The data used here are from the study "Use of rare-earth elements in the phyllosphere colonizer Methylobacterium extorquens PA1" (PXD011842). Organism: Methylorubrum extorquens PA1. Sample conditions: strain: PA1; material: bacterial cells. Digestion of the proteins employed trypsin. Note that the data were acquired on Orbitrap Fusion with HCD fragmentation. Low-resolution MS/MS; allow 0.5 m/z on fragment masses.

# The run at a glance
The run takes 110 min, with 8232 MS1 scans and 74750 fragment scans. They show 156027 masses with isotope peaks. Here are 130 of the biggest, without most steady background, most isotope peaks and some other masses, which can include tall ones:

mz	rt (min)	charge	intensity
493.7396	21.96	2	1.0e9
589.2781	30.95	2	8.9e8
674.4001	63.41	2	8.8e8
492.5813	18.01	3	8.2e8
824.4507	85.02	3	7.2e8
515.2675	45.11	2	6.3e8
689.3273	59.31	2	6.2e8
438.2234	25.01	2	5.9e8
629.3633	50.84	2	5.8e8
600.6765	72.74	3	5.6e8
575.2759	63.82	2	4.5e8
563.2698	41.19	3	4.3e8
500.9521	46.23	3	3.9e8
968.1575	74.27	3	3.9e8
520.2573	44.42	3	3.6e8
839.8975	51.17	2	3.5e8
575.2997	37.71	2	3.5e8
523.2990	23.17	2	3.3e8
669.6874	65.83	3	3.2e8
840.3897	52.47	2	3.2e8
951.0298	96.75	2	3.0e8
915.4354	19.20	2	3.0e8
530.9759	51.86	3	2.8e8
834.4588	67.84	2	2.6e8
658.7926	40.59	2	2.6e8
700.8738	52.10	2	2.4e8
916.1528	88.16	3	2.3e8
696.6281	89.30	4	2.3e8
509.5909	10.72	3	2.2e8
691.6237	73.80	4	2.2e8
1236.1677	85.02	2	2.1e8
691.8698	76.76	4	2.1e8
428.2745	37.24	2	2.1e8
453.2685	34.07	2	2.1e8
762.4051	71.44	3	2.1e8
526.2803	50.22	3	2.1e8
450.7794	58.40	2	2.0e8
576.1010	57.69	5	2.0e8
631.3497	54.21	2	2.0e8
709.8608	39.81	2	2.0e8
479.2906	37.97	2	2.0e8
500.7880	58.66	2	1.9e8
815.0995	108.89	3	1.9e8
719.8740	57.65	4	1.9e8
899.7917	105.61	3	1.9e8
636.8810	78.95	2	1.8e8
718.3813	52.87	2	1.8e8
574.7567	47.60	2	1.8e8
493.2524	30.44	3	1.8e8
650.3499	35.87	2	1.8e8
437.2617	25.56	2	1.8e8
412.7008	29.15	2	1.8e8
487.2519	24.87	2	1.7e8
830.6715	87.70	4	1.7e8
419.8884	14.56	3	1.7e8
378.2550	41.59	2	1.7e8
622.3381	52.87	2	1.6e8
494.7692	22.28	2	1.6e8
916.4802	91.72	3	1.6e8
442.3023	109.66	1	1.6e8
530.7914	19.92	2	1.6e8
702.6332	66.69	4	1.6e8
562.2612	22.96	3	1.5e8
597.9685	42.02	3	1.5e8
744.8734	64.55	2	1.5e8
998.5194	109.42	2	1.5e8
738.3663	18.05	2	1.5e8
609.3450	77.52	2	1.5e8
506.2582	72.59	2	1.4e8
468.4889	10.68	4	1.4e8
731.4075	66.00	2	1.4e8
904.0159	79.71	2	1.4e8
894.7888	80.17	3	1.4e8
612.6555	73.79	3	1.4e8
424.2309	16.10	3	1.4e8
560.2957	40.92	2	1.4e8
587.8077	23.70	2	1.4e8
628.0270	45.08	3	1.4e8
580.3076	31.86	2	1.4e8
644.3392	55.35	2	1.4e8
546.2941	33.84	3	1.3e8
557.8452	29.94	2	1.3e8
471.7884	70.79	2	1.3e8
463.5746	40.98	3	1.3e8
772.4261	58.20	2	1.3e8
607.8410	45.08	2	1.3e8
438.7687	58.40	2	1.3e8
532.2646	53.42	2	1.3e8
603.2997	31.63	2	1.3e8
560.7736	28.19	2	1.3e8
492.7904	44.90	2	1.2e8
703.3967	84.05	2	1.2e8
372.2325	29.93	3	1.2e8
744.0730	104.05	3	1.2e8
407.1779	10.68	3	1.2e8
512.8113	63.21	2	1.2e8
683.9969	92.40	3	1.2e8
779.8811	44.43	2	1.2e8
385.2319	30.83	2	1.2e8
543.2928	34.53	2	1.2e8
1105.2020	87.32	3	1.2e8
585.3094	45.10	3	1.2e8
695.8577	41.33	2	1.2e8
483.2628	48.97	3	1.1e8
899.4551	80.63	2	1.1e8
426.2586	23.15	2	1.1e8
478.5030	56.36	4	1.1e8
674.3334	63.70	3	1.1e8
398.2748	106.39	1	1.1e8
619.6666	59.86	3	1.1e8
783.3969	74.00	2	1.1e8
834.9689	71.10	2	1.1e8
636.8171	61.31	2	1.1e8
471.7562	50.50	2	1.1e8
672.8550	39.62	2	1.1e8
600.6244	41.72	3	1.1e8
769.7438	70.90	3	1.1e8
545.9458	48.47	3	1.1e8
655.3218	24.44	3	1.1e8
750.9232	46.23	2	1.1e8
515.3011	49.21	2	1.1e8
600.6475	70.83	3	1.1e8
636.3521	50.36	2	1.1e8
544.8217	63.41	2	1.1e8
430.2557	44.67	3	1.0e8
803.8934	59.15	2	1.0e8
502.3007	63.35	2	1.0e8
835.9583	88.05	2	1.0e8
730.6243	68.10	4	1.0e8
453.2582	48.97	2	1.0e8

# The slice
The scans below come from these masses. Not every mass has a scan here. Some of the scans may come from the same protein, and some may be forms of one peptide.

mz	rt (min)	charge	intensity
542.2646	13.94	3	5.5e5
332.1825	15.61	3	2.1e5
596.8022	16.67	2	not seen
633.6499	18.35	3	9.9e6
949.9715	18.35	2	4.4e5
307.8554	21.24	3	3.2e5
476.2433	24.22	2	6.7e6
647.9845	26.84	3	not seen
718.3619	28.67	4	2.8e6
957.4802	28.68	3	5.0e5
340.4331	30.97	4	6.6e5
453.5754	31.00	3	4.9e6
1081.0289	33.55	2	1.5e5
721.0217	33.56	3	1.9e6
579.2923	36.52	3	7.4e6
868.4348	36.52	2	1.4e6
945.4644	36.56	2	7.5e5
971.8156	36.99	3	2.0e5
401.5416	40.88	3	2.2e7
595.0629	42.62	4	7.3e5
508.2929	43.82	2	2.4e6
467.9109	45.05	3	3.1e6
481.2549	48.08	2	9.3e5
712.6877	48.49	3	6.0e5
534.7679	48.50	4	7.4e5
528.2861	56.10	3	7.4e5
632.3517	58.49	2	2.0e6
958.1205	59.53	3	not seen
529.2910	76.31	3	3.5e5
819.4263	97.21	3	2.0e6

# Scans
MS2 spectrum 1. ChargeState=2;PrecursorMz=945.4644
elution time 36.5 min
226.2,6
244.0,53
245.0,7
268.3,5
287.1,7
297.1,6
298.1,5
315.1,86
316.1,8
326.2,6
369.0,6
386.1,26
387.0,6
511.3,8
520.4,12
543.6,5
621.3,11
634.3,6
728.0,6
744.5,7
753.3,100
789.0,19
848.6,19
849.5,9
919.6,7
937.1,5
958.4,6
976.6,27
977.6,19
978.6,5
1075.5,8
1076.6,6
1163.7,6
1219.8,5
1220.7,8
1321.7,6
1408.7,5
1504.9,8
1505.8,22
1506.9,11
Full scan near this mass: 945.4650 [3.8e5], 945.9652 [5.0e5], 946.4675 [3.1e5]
Likeliest peptide: NEAAPSTGSVGAGGLTGSGATK
Reliability: 99%
Labelled peaks:
- y(6), 520.4
- y(7), 621.3
- y(10), 848.6
- y(11), 919.6
- y(12), 976.6
- y(13), 1075.5
- y(15), 1219.8
- y(18), 1504.9
- y(18)++, 753.3
- b(2), 244.0
- b(3), 315.1
- b(4), 386.1
- y(12)-H2O, 958.4
- b(2)-H2O, 226.2
- b(3)-H2O, 297.1
- b(4)-NH3, 369.0
- a(3), 287.1
- b(4) 13C, 387.0
- y(10) 13C, 849.5
- y(12) 13C, 977.6
- y(13) 13C, 1076.6

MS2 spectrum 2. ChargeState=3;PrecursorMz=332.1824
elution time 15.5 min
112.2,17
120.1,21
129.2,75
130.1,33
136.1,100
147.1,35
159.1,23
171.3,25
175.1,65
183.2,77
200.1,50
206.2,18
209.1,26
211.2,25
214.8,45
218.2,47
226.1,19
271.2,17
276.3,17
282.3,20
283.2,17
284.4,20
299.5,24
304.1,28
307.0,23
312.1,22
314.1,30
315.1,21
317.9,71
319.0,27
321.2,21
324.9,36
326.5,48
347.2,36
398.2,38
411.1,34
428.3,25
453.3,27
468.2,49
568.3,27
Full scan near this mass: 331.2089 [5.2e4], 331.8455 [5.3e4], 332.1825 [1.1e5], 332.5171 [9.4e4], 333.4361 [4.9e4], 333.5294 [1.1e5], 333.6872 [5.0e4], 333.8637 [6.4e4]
Likeliest peptide: [Carbamyl]-RFYGPRR
Reliability: 85%
Labelled peaks:
- y(1), 175.1
- y(3), 428.3
- y(3)++, 214.8
- y(5)++, 324.9
- y(6)++, 398.2
- b(1), 200.1
- b(2), 347.2
- b(4)++, 284.4
- b(6)++, 411.1
- precursor-H2O+++, 326.5
- Imm-F, 120.1
- Imm-Y, 136.1

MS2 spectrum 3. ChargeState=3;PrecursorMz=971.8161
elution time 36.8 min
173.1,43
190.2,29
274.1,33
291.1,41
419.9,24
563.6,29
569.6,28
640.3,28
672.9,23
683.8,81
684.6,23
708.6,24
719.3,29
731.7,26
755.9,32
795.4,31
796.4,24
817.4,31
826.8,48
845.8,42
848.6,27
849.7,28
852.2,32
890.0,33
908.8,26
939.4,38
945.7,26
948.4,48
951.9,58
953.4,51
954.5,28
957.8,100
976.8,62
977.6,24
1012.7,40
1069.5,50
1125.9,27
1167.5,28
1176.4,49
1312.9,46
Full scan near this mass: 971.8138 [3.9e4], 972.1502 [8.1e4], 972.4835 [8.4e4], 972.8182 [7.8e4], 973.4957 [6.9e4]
Likeliest peptide: no reliable match

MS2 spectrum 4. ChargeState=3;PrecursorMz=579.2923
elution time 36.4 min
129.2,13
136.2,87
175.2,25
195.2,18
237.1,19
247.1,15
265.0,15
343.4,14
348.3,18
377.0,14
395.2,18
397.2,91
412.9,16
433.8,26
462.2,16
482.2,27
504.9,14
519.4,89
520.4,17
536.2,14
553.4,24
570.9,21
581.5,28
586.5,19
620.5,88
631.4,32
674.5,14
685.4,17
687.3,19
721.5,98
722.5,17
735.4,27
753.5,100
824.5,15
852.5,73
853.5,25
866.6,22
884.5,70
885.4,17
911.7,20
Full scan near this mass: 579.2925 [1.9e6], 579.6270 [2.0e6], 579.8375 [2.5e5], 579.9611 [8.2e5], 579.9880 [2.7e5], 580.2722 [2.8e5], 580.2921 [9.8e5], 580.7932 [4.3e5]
Likeliest peptide: HGTVSVDGVYTTGSTVR
Reliability: 99%
Labelled peaks:
- y(1), 175.2
- y(5), 519.4
- y(6), 620.5
- y(7), 721.5
- y(8), 884.5
- b(2), 195.2
- b(4), 395.2
- b(5), 482.2
- b(6), 581.5
- b(8), 753.5
- b(9), 852.5
- y(8)-H2O, 866.6
- y(8)-H2O++, 433.8
- a(6), 553.4
- Imm-Y, 136.2
- y(5) 13C, 520.4
- y(7) 13C, 722.5
- b(9) 13C, 853.5
- y(8) 13C, 885.4

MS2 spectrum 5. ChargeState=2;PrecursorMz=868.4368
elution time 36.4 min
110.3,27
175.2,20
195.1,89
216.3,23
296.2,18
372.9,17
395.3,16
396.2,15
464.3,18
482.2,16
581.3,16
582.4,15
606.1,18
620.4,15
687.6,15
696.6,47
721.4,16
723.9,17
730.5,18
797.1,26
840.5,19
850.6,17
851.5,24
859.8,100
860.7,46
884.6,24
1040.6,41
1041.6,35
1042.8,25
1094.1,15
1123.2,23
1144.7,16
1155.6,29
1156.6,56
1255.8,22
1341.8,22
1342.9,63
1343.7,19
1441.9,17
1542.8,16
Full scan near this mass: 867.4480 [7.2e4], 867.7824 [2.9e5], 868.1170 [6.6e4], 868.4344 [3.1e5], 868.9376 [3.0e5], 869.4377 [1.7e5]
The same neutral mass as scan 4, at another charge and at about the same time. The peaks in common include that scan's b(2), b(4), b(5), b(6), y(1), y(6), y(7) and y(8).
Likeliest peptide: HGTVSVDGVYTTGSTVR
Reliability: 99%
Labelled peaks:
- y(1), 175.2
- y(6), 620.4
- y(7), 721.4
- y(8), 884.6
- y(10), 1040.6
- y(11), 1155.6
- y(13), 1341.8
- b(2), 195.1
- b(3), 296.2
- b(4), 395.3
- b(5), 482.2
- b(6), 581.3
- b(7), 696.6
- b(5)-H2O, 464.3
- precursor-H2O++, 859.8

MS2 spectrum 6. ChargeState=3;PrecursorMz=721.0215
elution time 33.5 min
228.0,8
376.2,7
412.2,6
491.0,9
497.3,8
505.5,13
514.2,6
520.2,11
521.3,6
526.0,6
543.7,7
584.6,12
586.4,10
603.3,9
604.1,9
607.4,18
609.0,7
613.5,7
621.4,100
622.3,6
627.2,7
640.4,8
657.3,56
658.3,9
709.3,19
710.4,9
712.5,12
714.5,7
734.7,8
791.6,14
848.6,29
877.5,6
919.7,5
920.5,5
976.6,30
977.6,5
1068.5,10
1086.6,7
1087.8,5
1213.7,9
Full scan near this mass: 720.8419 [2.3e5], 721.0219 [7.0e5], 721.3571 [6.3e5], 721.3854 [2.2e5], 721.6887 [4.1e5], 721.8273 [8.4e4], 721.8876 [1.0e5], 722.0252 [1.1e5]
Compared with scan 1, the neutral mass is about 271.13 Da heavier. Recurring here: that scan's y(6), y(7), y(10), y(11) and y(12). Shifted by that mass: scan 1's b(3) to 586.4 (b(5) here).
Likeliest peptide: DRNEAAPSTGSVGAGGLTGSGATK
Reliability: 90%
Labelled peaks:
- y(4), 376.2
- y(6), 520.2
- y(7), 621.4
- y(8), 734.7
- y(9), 791.6
- y(10), 848.6
- y(11), 919.7
- y(12), 976.6
- b(5), 586.4
- b(11), 1086.6
- b(16)++, 714.5
- y(7)-H2O, 603.3
- b(4)-H2O, 497.3
- b(6)-NH3, 640.4
- b(11)-H2O, 1068.5
- b(12)-H2O++, 584.6
- b(6) or b(14)++, 657.3
- y(7) 13C, 622.3
- y(12) 13C, 977.6

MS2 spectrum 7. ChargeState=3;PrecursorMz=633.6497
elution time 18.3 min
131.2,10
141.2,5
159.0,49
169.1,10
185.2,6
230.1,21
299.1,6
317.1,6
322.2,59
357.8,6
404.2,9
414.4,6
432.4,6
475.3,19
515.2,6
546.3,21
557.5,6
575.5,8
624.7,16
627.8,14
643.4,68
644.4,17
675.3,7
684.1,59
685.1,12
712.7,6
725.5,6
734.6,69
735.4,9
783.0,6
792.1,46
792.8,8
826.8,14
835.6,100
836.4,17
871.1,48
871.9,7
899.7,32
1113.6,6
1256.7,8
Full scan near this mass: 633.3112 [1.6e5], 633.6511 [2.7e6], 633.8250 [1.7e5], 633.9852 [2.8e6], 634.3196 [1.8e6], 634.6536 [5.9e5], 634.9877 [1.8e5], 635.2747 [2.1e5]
Likeliest peptide: TGASDTPRPAGSSAPAAGTAR
Reliability: 99%
Labelled peaks:
- y(4), 404.2
- y(5), 475.3
- y(6), 546.3
- y(7), 643.4
- y(7)++, 322.2
- y(8)++, 357.8
- y(13), 1113.6
- y(15)++, 684.1
- y(16)++, 734.6
- y(17)++, 792.1
- y(18)++, 835.6
- y(19)++, 871.1
- y(20)++, 899.7
- b(2), 159.0
- b(3), 230.1
- b(4), 317.1
- b(5), 432.4
- b(14), 1256.7
- b(16)++, 712.7
- y(16)-H2O++, 725.5
- y(17)-H2O++, 783.0
- b(4)-H2O, 299.1
- b(6)-H2O, 515.2
- precursor-H2O+++, 627.8
- y(7) 13C, 644.4

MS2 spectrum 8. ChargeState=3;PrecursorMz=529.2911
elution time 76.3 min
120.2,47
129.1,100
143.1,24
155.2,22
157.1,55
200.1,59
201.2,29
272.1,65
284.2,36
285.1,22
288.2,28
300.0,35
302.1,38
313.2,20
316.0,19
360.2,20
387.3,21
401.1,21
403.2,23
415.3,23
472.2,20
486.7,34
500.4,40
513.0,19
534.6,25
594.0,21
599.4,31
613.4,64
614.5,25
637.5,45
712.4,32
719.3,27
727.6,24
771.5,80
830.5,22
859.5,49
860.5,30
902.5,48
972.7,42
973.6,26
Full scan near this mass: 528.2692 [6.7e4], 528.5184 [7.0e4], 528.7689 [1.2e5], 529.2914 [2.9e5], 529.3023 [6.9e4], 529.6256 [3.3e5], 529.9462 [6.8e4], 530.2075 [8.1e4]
Likeliest peptide: AGALSDVLFVSLEHK
Reliability: 99%
Labelled peaks:
- y(2), 284.2
- y(5), 613.4
- y(6), 712.4
- y(7), 859.5
- y(8), 972.7
- y(10)++, 594.0
- y(11)++, 637.5
- b(2), 129.1
- b(3), 200.1
- b(4), 313.2
- y(8)++ or y(13)+++, 486.7
- Imm-F, 120.2
- y(5) 13C, 614.5
- y(7) 13C, 860.5

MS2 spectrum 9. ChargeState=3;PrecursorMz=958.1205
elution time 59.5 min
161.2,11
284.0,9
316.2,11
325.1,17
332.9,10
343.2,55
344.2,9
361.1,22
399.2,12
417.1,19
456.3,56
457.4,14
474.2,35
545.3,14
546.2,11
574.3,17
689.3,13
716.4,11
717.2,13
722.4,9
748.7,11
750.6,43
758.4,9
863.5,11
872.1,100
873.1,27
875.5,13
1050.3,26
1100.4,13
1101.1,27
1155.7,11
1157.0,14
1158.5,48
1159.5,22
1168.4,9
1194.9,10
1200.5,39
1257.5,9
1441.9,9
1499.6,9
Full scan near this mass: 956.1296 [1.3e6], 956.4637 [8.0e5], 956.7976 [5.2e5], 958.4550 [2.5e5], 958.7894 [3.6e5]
Likeliest peptide: [Carbamyl]-DTTIAQTGEGIPDDSGRPVQVDETEAK
Reliability: 35%
Labelled peaks:
- y(16)++, 872.1
- y(20)++, 1050.3
- y(21)++, 1100.4
- y(23)++, 1200.5
- b(3), 361.1
- b(4), 474.2
- b(5), 545.3
- y(22)-H2O++, 1155.7
- b(3)-H2O, 343.2
- b(4)-H2O, 456.3
- b(4)-H2O 13C, 457.4

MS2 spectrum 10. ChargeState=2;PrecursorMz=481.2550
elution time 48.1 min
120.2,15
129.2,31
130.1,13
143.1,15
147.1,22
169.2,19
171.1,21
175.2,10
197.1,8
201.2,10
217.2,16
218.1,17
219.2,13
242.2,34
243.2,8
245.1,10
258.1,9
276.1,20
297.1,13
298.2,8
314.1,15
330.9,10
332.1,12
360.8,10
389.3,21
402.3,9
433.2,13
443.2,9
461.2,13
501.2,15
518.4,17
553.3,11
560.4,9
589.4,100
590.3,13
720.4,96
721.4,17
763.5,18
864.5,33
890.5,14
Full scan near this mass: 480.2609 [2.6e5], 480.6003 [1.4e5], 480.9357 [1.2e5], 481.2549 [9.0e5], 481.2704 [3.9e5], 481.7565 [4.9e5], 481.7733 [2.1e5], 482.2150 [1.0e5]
Likeliest peptide: AGLMAELEK
Reliability: 99%
Labelled peaks:
- y(1), 147.1
- y(2), 276.1
- y(3), 389.3
- y(4), 518.4
- y(5), 589.4
- y(6), 720.4
- y(6)++, 360.8
- y(8), 890.5
- b(3), 242.2
- b(2) or y(1)-H2O, 129.2
- y(5) 13C, 590.3
- y(6) 13C, 721.4

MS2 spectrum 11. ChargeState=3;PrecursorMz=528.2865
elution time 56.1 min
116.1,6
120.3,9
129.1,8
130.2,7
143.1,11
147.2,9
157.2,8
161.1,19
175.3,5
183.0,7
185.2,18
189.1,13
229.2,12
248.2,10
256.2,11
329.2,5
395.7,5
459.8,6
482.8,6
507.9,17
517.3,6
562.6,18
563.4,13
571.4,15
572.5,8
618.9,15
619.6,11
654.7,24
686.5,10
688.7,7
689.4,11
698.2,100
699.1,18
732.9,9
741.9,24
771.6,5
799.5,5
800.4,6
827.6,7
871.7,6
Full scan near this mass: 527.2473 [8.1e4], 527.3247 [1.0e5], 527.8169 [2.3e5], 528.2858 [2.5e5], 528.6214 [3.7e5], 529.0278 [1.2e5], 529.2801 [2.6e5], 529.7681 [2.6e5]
Likeliest peptide: TSSALSDRVTGLFTK
Reliability: 99%
Labelled peaks:
- y(1), 147.2
- y(2), 248.2
- y(10)++, 562.6
- y(11)++, 618.9
- y(12)++, 654.7
- y(13)++, 698.2
- b(2), 189.1
- y(1)-H2O, 129.1
- b(4)-H2O, 329.2
- b(8)-H2O, 800.4
- a(2), 161.1
- Imm-F, 120.3

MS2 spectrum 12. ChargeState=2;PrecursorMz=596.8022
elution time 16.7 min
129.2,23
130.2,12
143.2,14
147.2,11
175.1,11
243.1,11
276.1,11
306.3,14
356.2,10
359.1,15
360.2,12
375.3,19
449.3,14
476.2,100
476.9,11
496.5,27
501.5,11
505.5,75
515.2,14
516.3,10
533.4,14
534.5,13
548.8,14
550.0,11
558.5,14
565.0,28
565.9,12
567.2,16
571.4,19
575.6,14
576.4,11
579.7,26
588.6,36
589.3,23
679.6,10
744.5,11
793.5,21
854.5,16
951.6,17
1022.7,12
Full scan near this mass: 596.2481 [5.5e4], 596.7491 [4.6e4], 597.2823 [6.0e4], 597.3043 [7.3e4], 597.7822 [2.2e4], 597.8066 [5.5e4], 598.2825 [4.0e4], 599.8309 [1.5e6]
Likeliest peptide: unknown

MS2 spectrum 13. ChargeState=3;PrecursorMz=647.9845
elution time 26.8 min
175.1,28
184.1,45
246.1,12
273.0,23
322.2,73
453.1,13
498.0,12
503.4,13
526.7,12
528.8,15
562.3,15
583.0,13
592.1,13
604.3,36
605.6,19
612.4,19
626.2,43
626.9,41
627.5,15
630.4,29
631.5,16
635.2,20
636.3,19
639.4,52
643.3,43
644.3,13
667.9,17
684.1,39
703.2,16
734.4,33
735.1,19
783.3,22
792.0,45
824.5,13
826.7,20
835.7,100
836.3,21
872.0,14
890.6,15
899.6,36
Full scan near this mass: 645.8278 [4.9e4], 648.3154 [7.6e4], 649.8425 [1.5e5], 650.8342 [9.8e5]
Likeliest peptide: [Carbamyl]-TGASDTPRPAGSSAPAAGTAR
Reliability: 40%
Labelled peaks:
- y(1), 175.1
- y(2), 246.1
- y(7), 643.3
- y(7)++, 322.2
- y(14)++, 635.2
- y(15)++, 684.1
- y(17)++, 792.0
- y(18)++, 835.7
- y(20)++, 899.6
- b(3), 273.0
- b(2)-H2O, 184.1
- b(12)-H2O++, 562.3
- y(16)++ or b(16)++, 734.4
- y(7) 13C, 644.3

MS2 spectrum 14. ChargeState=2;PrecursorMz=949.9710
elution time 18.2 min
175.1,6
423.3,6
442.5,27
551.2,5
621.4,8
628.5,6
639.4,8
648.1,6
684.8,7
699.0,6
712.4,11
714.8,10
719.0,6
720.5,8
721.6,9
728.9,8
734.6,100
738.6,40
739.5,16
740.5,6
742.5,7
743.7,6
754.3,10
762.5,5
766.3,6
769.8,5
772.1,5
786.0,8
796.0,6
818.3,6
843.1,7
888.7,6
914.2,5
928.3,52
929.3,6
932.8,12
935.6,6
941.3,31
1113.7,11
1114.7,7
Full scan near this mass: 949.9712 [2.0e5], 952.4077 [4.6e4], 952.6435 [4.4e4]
Likeliest peptide: TGASDTPRPAGSSAPAAGTAR
Reliability: 90%
Labelled peaks:
- y(1), 175.1
- y(10), 888.7
- y(13), 1113.7
- y(16)++, 734.6
- precursor-H2O++, 941.3
- y(13) 13C, 1114.7

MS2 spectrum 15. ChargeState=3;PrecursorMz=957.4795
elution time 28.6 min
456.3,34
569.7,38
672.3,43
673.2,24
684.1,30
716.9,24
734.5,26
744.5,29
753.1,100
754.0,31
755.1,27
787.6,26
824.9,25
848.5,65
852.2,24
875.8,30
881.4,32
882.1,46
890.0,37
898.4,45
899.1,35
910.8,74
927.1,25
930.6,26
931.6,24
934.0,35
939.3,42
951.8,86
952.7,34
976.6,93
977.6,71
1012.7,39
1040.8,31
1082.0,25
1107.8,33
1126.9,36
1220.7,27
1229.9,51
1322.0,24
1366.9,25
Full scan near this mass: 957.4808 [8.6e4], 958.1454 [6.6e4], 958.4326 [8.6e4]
Against scan 1, this peptide measures about 980.50 Da heavier. Shared peaks include scan 1's y(10) and y(18)++. Shifted by that mass: that scan's b(4) to 1366.9 (b(14) here).
Likeliest peptide: AASPSPAKDRNEAAPSTGSVGAGGLTGSGATK
Reliability: 60%
Labelled peaks:
- y(8), 734.5
- y(10), 848.5
- y(18)++, 753.1
- y(26)+++, 787.6
- y(29)+++, 881.4
- y(31)+++, 934.0
- b(14), 1366.9
- b(14)++, 684.1
- b(19)++, 898.4
- b(23)++, 1040.8
- y(12) or b(21)++, 976.6
- precursor-H2O+++, 951.8

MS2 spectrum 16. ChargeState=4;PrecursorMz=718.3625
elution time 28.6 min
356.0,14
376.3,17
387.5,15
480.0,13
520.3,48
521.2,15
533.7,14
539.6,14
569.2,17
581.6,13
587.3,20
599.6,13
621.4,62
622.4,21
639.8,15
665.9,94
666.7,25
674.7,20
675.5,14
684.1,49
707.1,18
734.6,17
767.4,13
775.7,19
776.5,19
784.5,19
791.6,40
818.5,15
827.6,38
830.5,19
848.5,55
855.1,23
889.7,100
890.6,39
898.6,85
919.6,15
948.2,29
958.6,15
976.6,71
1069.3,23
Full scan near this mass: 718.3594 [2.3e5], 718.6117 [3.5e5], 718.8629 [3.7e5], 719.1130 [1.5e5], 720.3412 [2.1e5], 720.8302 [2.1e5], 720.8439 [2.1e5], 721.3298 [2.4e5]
Compared with scan 6, this peptide measures about 709.38 Da heavier. Recurring here: that scan's y(4), y(6), y(7), y(8), y(9), y(10), y(11) and y(12). Moved by the same mass, divided by the ion's charge: that scan's b(16)++ to 1069.3 (b(24)++ here).
Likeliest peptide: AASPSPAKDRNEAAPSTGSVGAGGLTGSGATK
Reliability: 90%
Labelled peaks:
- y(4), 376.3
- y(6), 520.3
- y(7), 621.4
- y(8), 734.6
- y(9), 791.6
- y(10), 848.5
- y(11), 919.6
- y(12), 976.6
- b(8)++, 356.0
- b(14)++, 684.1
- b(18)++, 855.1
- b(19)++, 898.6
- b(19)+++, 599.6
- b(20)++, 948.2
- b(24)++, 1069.3
- b(26)+++, 784.5
- y(10)-H2O, 830.5
- y(12)-H2O, 958.6
- b(19)-H2O++, 889.7
- y(6) 13C, 521.2
- y(7) 13C, 622.4

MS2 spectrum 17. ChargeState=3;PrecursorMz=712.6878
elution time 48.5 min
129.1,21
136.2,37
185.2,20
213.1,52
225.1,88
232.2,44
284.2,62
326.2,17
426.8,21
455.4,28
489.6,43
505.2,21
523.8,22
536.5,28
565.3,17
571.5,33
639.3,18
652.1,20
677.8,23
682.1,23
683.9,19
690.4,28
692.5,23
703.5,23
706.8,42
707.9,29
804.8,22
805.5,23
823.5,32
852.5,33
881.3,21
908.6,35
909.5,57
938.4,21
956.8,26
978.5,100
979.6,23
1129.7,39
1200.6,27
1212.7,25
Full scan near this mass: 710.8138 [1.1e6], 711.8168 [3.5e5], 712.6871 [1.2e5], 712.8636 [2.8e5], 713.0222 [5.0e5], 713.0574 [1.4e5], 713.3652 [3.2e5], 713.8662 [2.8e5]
Likeliest peptide: SHTSEPLAIAGYGPLHASDGR
Reliability: 99%
Labelled peaks:
- y(2), 232.2
- y(5), 505.2
- y(8), 852.5
- y(8)++, 426.8
- y(9), 909.5
- y(9)++, 455.4
- y(11), 1129.7
- y(11)++, 565.3
- y(12), 1200.6
- y(19)++, 956.8
- b(2), 225.1
- b(3), 326.2
- b(6), 639.3
- b(8), 823.5
- b(8)-H2O, 805.5
- b(11)-H2O++, 523.8
- y(20)+++ or y(14)-H2O++, 683.9
- precursor-H2O+++, 706.8
- Imm-Y, 136.2

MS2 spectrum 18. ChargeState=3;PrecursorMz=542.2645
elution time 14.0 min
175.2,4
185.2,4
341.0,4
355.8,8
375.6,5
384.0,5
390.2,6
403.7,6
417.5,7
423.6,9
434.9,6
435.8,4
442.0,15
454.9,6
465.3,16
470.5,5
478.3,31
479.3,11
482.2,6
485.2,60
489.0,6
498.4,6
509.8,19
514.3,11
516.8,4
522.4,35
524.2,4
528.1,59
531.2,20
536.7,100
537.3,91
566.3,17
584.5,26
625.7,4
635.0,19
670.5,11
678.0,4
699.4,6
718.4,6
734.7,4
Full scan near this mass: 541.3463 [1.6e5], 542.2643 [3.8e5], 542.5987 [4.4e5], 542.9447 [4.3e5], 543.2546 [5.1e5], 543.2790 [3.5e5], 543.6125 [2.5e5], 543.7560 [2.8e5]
Likeliest peptide: [Carbamyl]-EERPDSTGPNARPR
Reliability: 35%
Labelled peaks:
- y(1), 175.2
- y(6)++, 355.8
- y(8)++, 434.9
- y(9)++, 478.3
- y(11)++, 584.5
- y(12)+++, 442.0
- y(13)+++, 485.2
- b(5), 670.5
- b(4)-H2O, 537.3
- precursor-H2O+++, 536.7

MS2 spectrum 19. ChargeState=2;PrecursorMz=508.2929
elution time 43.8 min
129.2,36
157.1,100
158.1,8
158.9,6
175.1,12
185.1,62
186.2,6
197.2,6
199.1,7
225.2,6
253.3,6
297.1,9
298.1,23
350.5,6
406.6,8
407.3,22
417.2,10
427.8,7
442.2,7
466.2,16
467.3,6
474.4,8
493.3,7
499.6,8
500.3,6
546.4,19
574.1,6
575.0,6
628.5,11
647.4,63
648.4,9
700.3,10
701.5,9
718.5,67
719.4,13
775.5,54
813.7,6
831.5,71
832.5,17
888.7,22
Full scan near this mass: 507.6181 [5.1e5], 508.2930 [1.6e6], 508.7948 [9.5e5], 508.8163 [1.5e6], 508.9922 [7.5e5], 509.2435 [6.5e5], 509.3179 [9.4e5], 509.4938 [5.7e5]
Likeliest peptide: AILATEIER
Reliability: 99%
Labelled peaks:
- y(1), 175.1
- y(3), 417.2
- y(4), 546.4
- y(5), 647.4
- y(6), 718.5
- y(7), 831.5
- b(2), 185.1
- b(3), 298.1
- y(6)-H2O, 700.3
- y(7)-H2O++, 407.3
- a(2), 157.1
- y(5) 13C, 648.4
- y(6) 13C, 719.4
- y(7) 13C, 832.5

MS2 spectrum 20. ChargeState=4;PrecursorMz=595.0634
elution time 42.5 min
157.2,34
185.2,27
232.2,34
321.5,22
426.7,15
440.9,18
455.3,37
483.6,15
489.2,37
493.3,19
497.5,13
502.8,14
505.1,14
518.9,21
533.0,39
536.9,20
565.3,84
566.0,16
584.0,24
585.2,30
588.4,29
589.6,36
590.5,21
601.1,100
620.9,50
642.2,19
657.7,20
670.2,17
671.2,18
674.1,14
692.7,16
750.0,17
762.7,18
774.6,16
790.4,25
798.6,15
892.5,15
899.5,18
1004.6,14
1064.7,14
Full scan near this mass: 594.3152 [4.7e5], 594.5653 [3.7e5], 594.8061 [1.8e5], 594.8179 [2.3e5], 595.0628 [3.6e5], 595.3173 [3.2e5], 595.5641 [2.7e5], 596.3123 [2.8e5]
Relative to scan 17, the neutral mass is about 241.18 Da heavier. Shared peaks include scan 17's y(2), y(5), y(8)++, y(9)++ and y(11)++. Shifted by that mass: scan 17's b(8) to 1064.7 (b(10) here).
Likeliest peptide: LKSHTSEPLAIAGYGPLHASDGR
Reliability: 99%
Labelled peaks:
- y(2), 232.2
- y(5), 505.1
- y(6), 642.2
- y(8)++, 426.7
- y(9)++, 455.3
- y(10)++, 536.9
- y(11)++, 565.3
- y(12)++, 601.1
- y(13)++, 657.7
- y(14)++, 692.7
- b(8)++, 440.9
- b(9)++, 497.5
- b(10), 1064.7
- b(10)++, 533.0
- b(11)++, 589.6
- y(1)-H2O, 157.2
- y(9)-NH3, 892.5

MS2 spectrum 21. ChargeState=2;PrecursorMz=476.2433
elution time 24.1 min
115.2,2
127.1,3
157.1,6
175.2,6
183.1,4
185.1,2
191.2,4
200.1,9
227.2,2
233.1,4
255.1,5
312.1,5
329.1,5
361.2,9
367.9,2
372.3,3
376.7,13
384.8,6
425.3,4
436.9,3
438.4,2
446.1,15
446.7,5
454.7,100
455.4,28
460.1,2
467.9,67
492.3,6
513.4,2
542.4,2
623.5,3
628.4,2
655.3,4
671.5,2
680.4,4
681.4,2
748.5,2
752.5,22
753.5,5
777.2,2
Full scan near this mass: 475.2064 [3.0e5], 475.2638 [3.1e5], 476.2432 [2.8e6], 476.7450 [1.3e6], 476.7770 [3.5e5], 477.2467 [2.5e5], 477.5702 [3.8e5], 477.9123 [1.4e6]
Likeliest peptide: [Carbamyl]-RPYYGPR
Reliability: 85%
Labelled peaks:
- y(1), 175.2
- y(3), 329.1
- y(4), 492.3
- y(5), 655.3
- y(6), 752.5
- y(6)++, 376.7
- b(1), 200.1
- b(3), 460.1
- b(4), 623.5
- b(5), 680.4
- y(1)-H2O, 157.1
- y(2)-NH3, 255.1
- b(5) 13C, 681.4
- y(6) 13C, 753.5

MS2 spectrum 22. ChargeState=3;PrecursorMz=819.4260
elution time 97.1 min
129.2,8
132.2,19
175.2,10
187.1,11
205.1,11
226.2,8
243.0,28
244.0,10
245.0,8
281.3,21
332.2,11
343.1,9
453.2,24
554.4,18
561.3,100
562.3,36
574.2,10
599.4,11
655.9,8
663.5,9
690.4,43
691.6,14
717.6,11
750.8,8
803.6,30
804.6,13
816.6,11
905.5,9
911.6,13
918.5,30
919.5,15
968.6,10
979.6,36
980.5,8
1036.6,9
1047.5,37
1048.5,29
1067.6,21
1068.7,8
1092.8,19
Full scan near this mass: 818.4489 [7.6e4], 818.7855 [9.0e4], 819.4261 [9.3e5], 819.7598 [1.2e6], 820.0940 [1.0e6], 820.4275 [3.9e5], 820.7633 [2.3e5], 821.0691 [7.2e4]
Likeliest peptide: FGLPVHFIGVGEGVEDLEPFAAR
Reliability: 99%
Labelled peaks:
- y(1), 175.2
- y(5), 561.3
- y(5)++, 281.3
- y(6), 690.4
- y(7), 803.6
- y(8), 918.5
- y(9), 1047.5
- b(2), 205.1
- b(8), 911.6
- b(9), 968.6
- b(10), 1067.6
- b(13)++, 655.9
- b(2)-H2O, 187.1
- y(5) 13C, 562.3
- y(6) 13C, 691.6
- y(7) 13C, 804.6
- y(8) 13C, 919.5
- y(9) 13C, 1048.5
- b(10) 13C, 1068.7

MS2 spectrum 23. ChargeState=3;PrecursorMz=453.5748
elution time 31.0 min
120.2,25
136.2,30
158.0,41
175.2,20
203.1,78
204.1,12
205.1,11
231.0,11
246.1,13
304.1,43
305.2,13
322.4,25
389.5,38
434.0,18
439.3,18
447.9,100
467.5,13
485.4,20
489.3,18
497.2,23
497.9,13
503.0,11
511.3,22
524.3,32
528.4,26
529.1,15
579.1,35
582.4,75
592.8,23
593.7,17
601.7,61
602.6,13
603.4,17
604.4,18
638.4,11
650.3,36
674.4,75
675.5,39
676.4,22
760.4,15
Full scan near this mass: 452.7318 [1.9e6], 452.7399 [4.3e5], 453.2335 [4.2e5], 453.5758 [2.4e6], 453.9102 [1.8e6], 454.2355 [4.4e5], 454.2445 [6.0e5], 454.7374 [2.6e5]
Likeliest peptide: RFYGPRPFYR
Reliability: 99%
Labelled peaks:
- y(1), 175.2
- y(3), 485.4
- y(4), 582.4
- y(8)++, 528.4
- y(9)++, 601.7
- b(2), 304.1
- b(4), 524.3
- b(6)++, 389.5
- b(8)++, 511.3
- b(9)++, 592.8
- a(3), 439.3
- precursor-H2O+++, 447.9
- Imm-F, 120.2
- Imm-Y, 136.2

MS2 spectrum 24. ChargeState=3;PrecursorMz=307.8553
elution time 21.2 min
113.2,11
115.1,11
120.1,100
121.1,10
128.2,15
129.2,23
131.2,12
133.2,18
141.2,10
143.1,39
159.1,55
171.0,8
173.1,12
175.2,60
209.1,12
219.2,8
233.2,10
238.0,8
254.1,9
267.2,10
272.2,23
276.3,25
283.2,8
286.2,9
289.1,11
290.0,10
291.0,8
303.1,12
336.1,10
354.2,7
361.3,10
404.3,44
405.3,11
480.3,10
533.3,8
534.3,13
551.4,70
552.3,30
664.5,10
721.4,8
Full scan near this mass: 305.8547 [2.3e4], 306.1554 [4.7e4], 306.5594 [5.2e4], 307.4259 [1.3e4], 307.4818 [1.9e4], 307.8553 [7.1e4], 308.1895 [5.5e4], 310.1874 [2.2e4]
Likeliest peptide: VTGLFTKR
Reliability: 99%
Labelled peaks:
- y(1), 175.2
- y(2), 303.1
- y(3), 404.3
- y(4), 551.4
- y(4)++, 276.3
- y(5), 664.5
- y(6), 721.4
- y(6)++, 361.3
- y(4)-H2O, 533.3
- y(4)-NH3, 534.3
- y(4)-H2O++, 267.2
- a(2), 173.1
- Imm-F, 120.1
- y(3) 13C, 405.3
- y(4) 13C, 552.3

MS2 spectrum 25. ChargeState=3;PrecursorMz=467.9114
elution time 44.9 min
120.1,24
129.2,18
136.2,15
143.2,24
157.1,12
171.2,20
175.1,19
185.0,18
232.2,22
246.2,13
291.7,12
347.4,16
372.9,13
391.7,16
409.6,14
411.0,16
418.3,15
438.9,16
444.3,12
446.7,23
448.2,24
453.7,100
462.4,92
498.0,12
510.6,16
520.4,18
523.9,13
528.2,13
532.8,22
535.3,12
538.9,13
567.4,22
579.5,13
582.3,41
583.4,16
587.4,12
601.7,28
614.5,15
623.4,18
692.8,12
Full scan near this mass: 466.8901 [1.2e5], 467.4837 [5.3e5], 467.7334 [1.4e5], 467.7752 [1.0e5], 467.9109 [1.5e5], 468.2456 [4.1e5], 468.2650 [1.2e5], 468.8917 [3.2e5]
Against scan 23, the neutral mass is about 43.01 Da heavier. Shared peaks include scan 23's y(1), y(4) and y(9)++. Shifted by that mass, divided by the ion's charge: that scan's b(4) to 567.4, b(6)++ to 411.0, b(8)++ to 532.8, b(9)++ to 614.5.
Likeliest peptide: [Carbamyl]-RFYGPRPFYR
Reliability: 70%
Labelled peaks:
- y(1), 175.1
- y(4), 582.3
- y(6)++, 418.3
- y(7)++, 446.7
- y(9)++, 601.7
- b(4), 567.4
- b(6)++, 411.0
- b(8)++, 532.8
- b(9)++, 614.5
- y(1)-H2O, 157.1
- Imm-F, 120.1
- Imm-Y, 136.2
- y(4) 13C, 583.4

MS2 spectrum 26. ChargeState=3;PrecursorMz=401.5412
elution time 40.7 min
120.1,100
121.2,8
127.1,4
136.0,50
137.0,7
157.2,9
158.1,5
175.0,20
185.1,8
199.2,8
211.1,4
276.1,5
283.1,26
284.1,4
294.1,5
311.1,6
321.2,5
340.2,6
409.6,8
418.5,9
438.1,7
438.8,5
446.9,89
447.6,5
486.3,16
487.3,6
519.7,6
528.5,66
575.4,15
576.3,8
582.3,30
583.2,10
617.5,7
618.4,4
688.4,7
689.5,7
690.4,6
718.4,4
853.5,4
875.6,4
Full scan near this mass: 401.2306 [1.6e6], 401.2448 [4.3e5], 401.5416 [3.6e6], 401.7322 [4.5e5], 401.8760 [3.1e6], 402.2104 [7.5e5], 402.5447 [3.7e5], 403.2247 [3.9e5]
Compared with scan 23, this peptide measures about 156.10 Da lighter. Shared peaks include scan 23's y(1), y(4) and y(8)++.
Likeliest peptide: FYGPRPFYR
Reliability: 90%
Labelled peaks:
- y(1), 175.0
- y(4), 582.3
- y(6)++, 418.5
- y(7)++, 446.9
- y(8)++, 528.5
- b(6), 718.4
- y(1)-H2O, 157.2
- y(2)-NH3, 321.2
- a(2), 283.1
- a(3), 340.2
- Imm-F, 120.1
- Imm-Y, 136.0
- y(4) 13C, 583.2

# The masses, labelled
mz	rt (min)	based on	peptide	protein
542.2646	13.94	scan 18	[Carbamyl]-EERPDSTGPNARPR (only a guess)	Uncharacterized protein (A0A1S1P2I6), if the peptide is right
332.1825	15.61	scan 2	[Carbamyl]-RFYGPRR	Uncharacterized protein (A0AAX3W8S4)
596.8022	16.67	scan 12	unassigned	-
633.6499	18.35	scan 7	TGASDTPRPAGSSAPAAGTAR	Uncharacterized protein (A0A2N9ASL3)
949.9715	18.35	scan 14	TGASDTPRPAGSSAPAAGTAR	Uncharacterized protein (A0A2N9ASL3)
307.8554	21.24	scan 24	VTGLFTKR	ftsY
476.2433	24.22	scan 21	[Carbamyl]-RPYYGPR	Uncharacterized protein (A0AAX3W8S4)
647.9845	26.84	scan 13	[Carbamyl]-TGASDTPRPAGSSAPAAGTAR (only a guess)	Uncharacterized protein (A0A2N9ASL3), if the peptide is right
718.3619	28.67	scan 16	AASPSPAKDRNEAAPSTGSVGAGGLTGSGATK	Uncharacterized protein (A0A2N9ASL3)
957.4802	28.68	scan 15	AASPSPAKDRNEAAPSTGSVGAGGLTGSGATK (uncertain)	Uncharacterized protein (A0A2N9ASL3), if the peptide is right
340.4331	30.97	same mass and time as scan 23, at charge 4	RFYGPRPFYR	Uncharacterized protein (A0AAX3W8S4)
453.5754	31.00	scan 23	RFYGPRPFYR	Uncharacterized protein (A0AAX3W8S4)
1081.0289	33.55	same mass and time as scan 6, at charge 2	DRNEAAPSTGSVGAGGLTGSGATK	Uncharacterized protein (A0A2N9ASL3)
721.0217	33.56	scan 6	DRNEAAPSTGSVGAGGLTGSGATK	Uncharacterized protein (A0A2N9ASL3)
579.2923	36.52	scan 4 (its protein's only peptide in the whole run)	HGTVSVDGVYTTGSTVR	Uncharacterized protein (A0A1P8QVT3) (rests on one peptide)
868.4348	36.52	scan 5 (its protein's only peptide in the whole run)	HGTVSVDGVYTTGSTVR	Uncharacterized protein (A0A1P8QVT3) (rests on one peptide)
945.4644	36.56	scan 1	NEAAPSTGSVGAGGLTGSGATK	Uncharacterized protein (A0A2N9ASL3)
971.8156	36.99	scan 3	unassigned	-
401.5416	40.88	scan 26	FYGPRPFYR	Uncharacterized protein (A0AAX3W8S4)
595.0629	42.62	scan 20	LKSHTSEPLAIAGYGPLHASDGR	rimM
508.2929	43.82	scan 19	AILATEIER	ftsY
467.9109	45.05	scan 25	[Carbamyl]-RFYGPRPFYR (uncertain)	Uncharacterized protein (A0AAX3W8S4), if the peptide is right
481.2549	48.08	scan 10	AGLMAELEK	ftsY
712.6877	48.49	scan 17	SHTSEPLAIAGYGPLHASDGR	rimM
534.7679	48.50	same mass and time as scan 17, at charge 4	SHTSEPLAIAGYGPLHASDGR	rimM
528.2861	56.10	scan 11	TSSALSDRVTGLFTK	ftsY
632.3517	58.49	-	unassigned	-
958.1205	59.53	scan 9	[Carbamyl]-DTTIAQTGEGIPDDSGRPVQVDETEAK (only a guess)	Uncharacterized protein (A0A1S1P2I6), if the peptide is right
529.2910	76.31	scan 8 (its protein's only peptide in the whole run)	AGALSDVLFVSLEHK	Bestrophin family protein (A0AAX3WIB4) (rests on one peptide)
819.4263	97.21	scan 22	FGLPVHFIGVGEGVEDLEPFAAR	ftsY

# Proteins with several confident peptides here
- Scans 1, 6, 7, 14 and 16: 4 peptides of Uncharacterized protein (TK0001_3558, A0A2N9ASL3, Methylorubrum extorquens). These scans cover residues 31-62 and 67-87 of its 87 residues. Scans 13 and 15 may belong here too.
- Scans 2, 21, 23 and 26: 4 peptides of Uncharacterized protein (KEC54_14535, A0AAX3W8S4, Methylorubrum extorquens). These scans cover residues 62-85 of its 94 residues. Scan 25 may belong here too.
- Scans 10, 11, 19, 22 and 24: 5 peptides of Signal recognition particle receptor FtsY (ftsY, A0AAX3W9C2, Methylorubrum extorquens). These scans cover residues 196-211, 258-266, 381-389 and 454-476 of its 488 residues.
- Scans 17 and 20: 2 peptides of Ribosome maturation factor RimM (rimM, A9W0G2, Methylorubrum extorquens). These scans cover residues 62-84 of its 223 residues.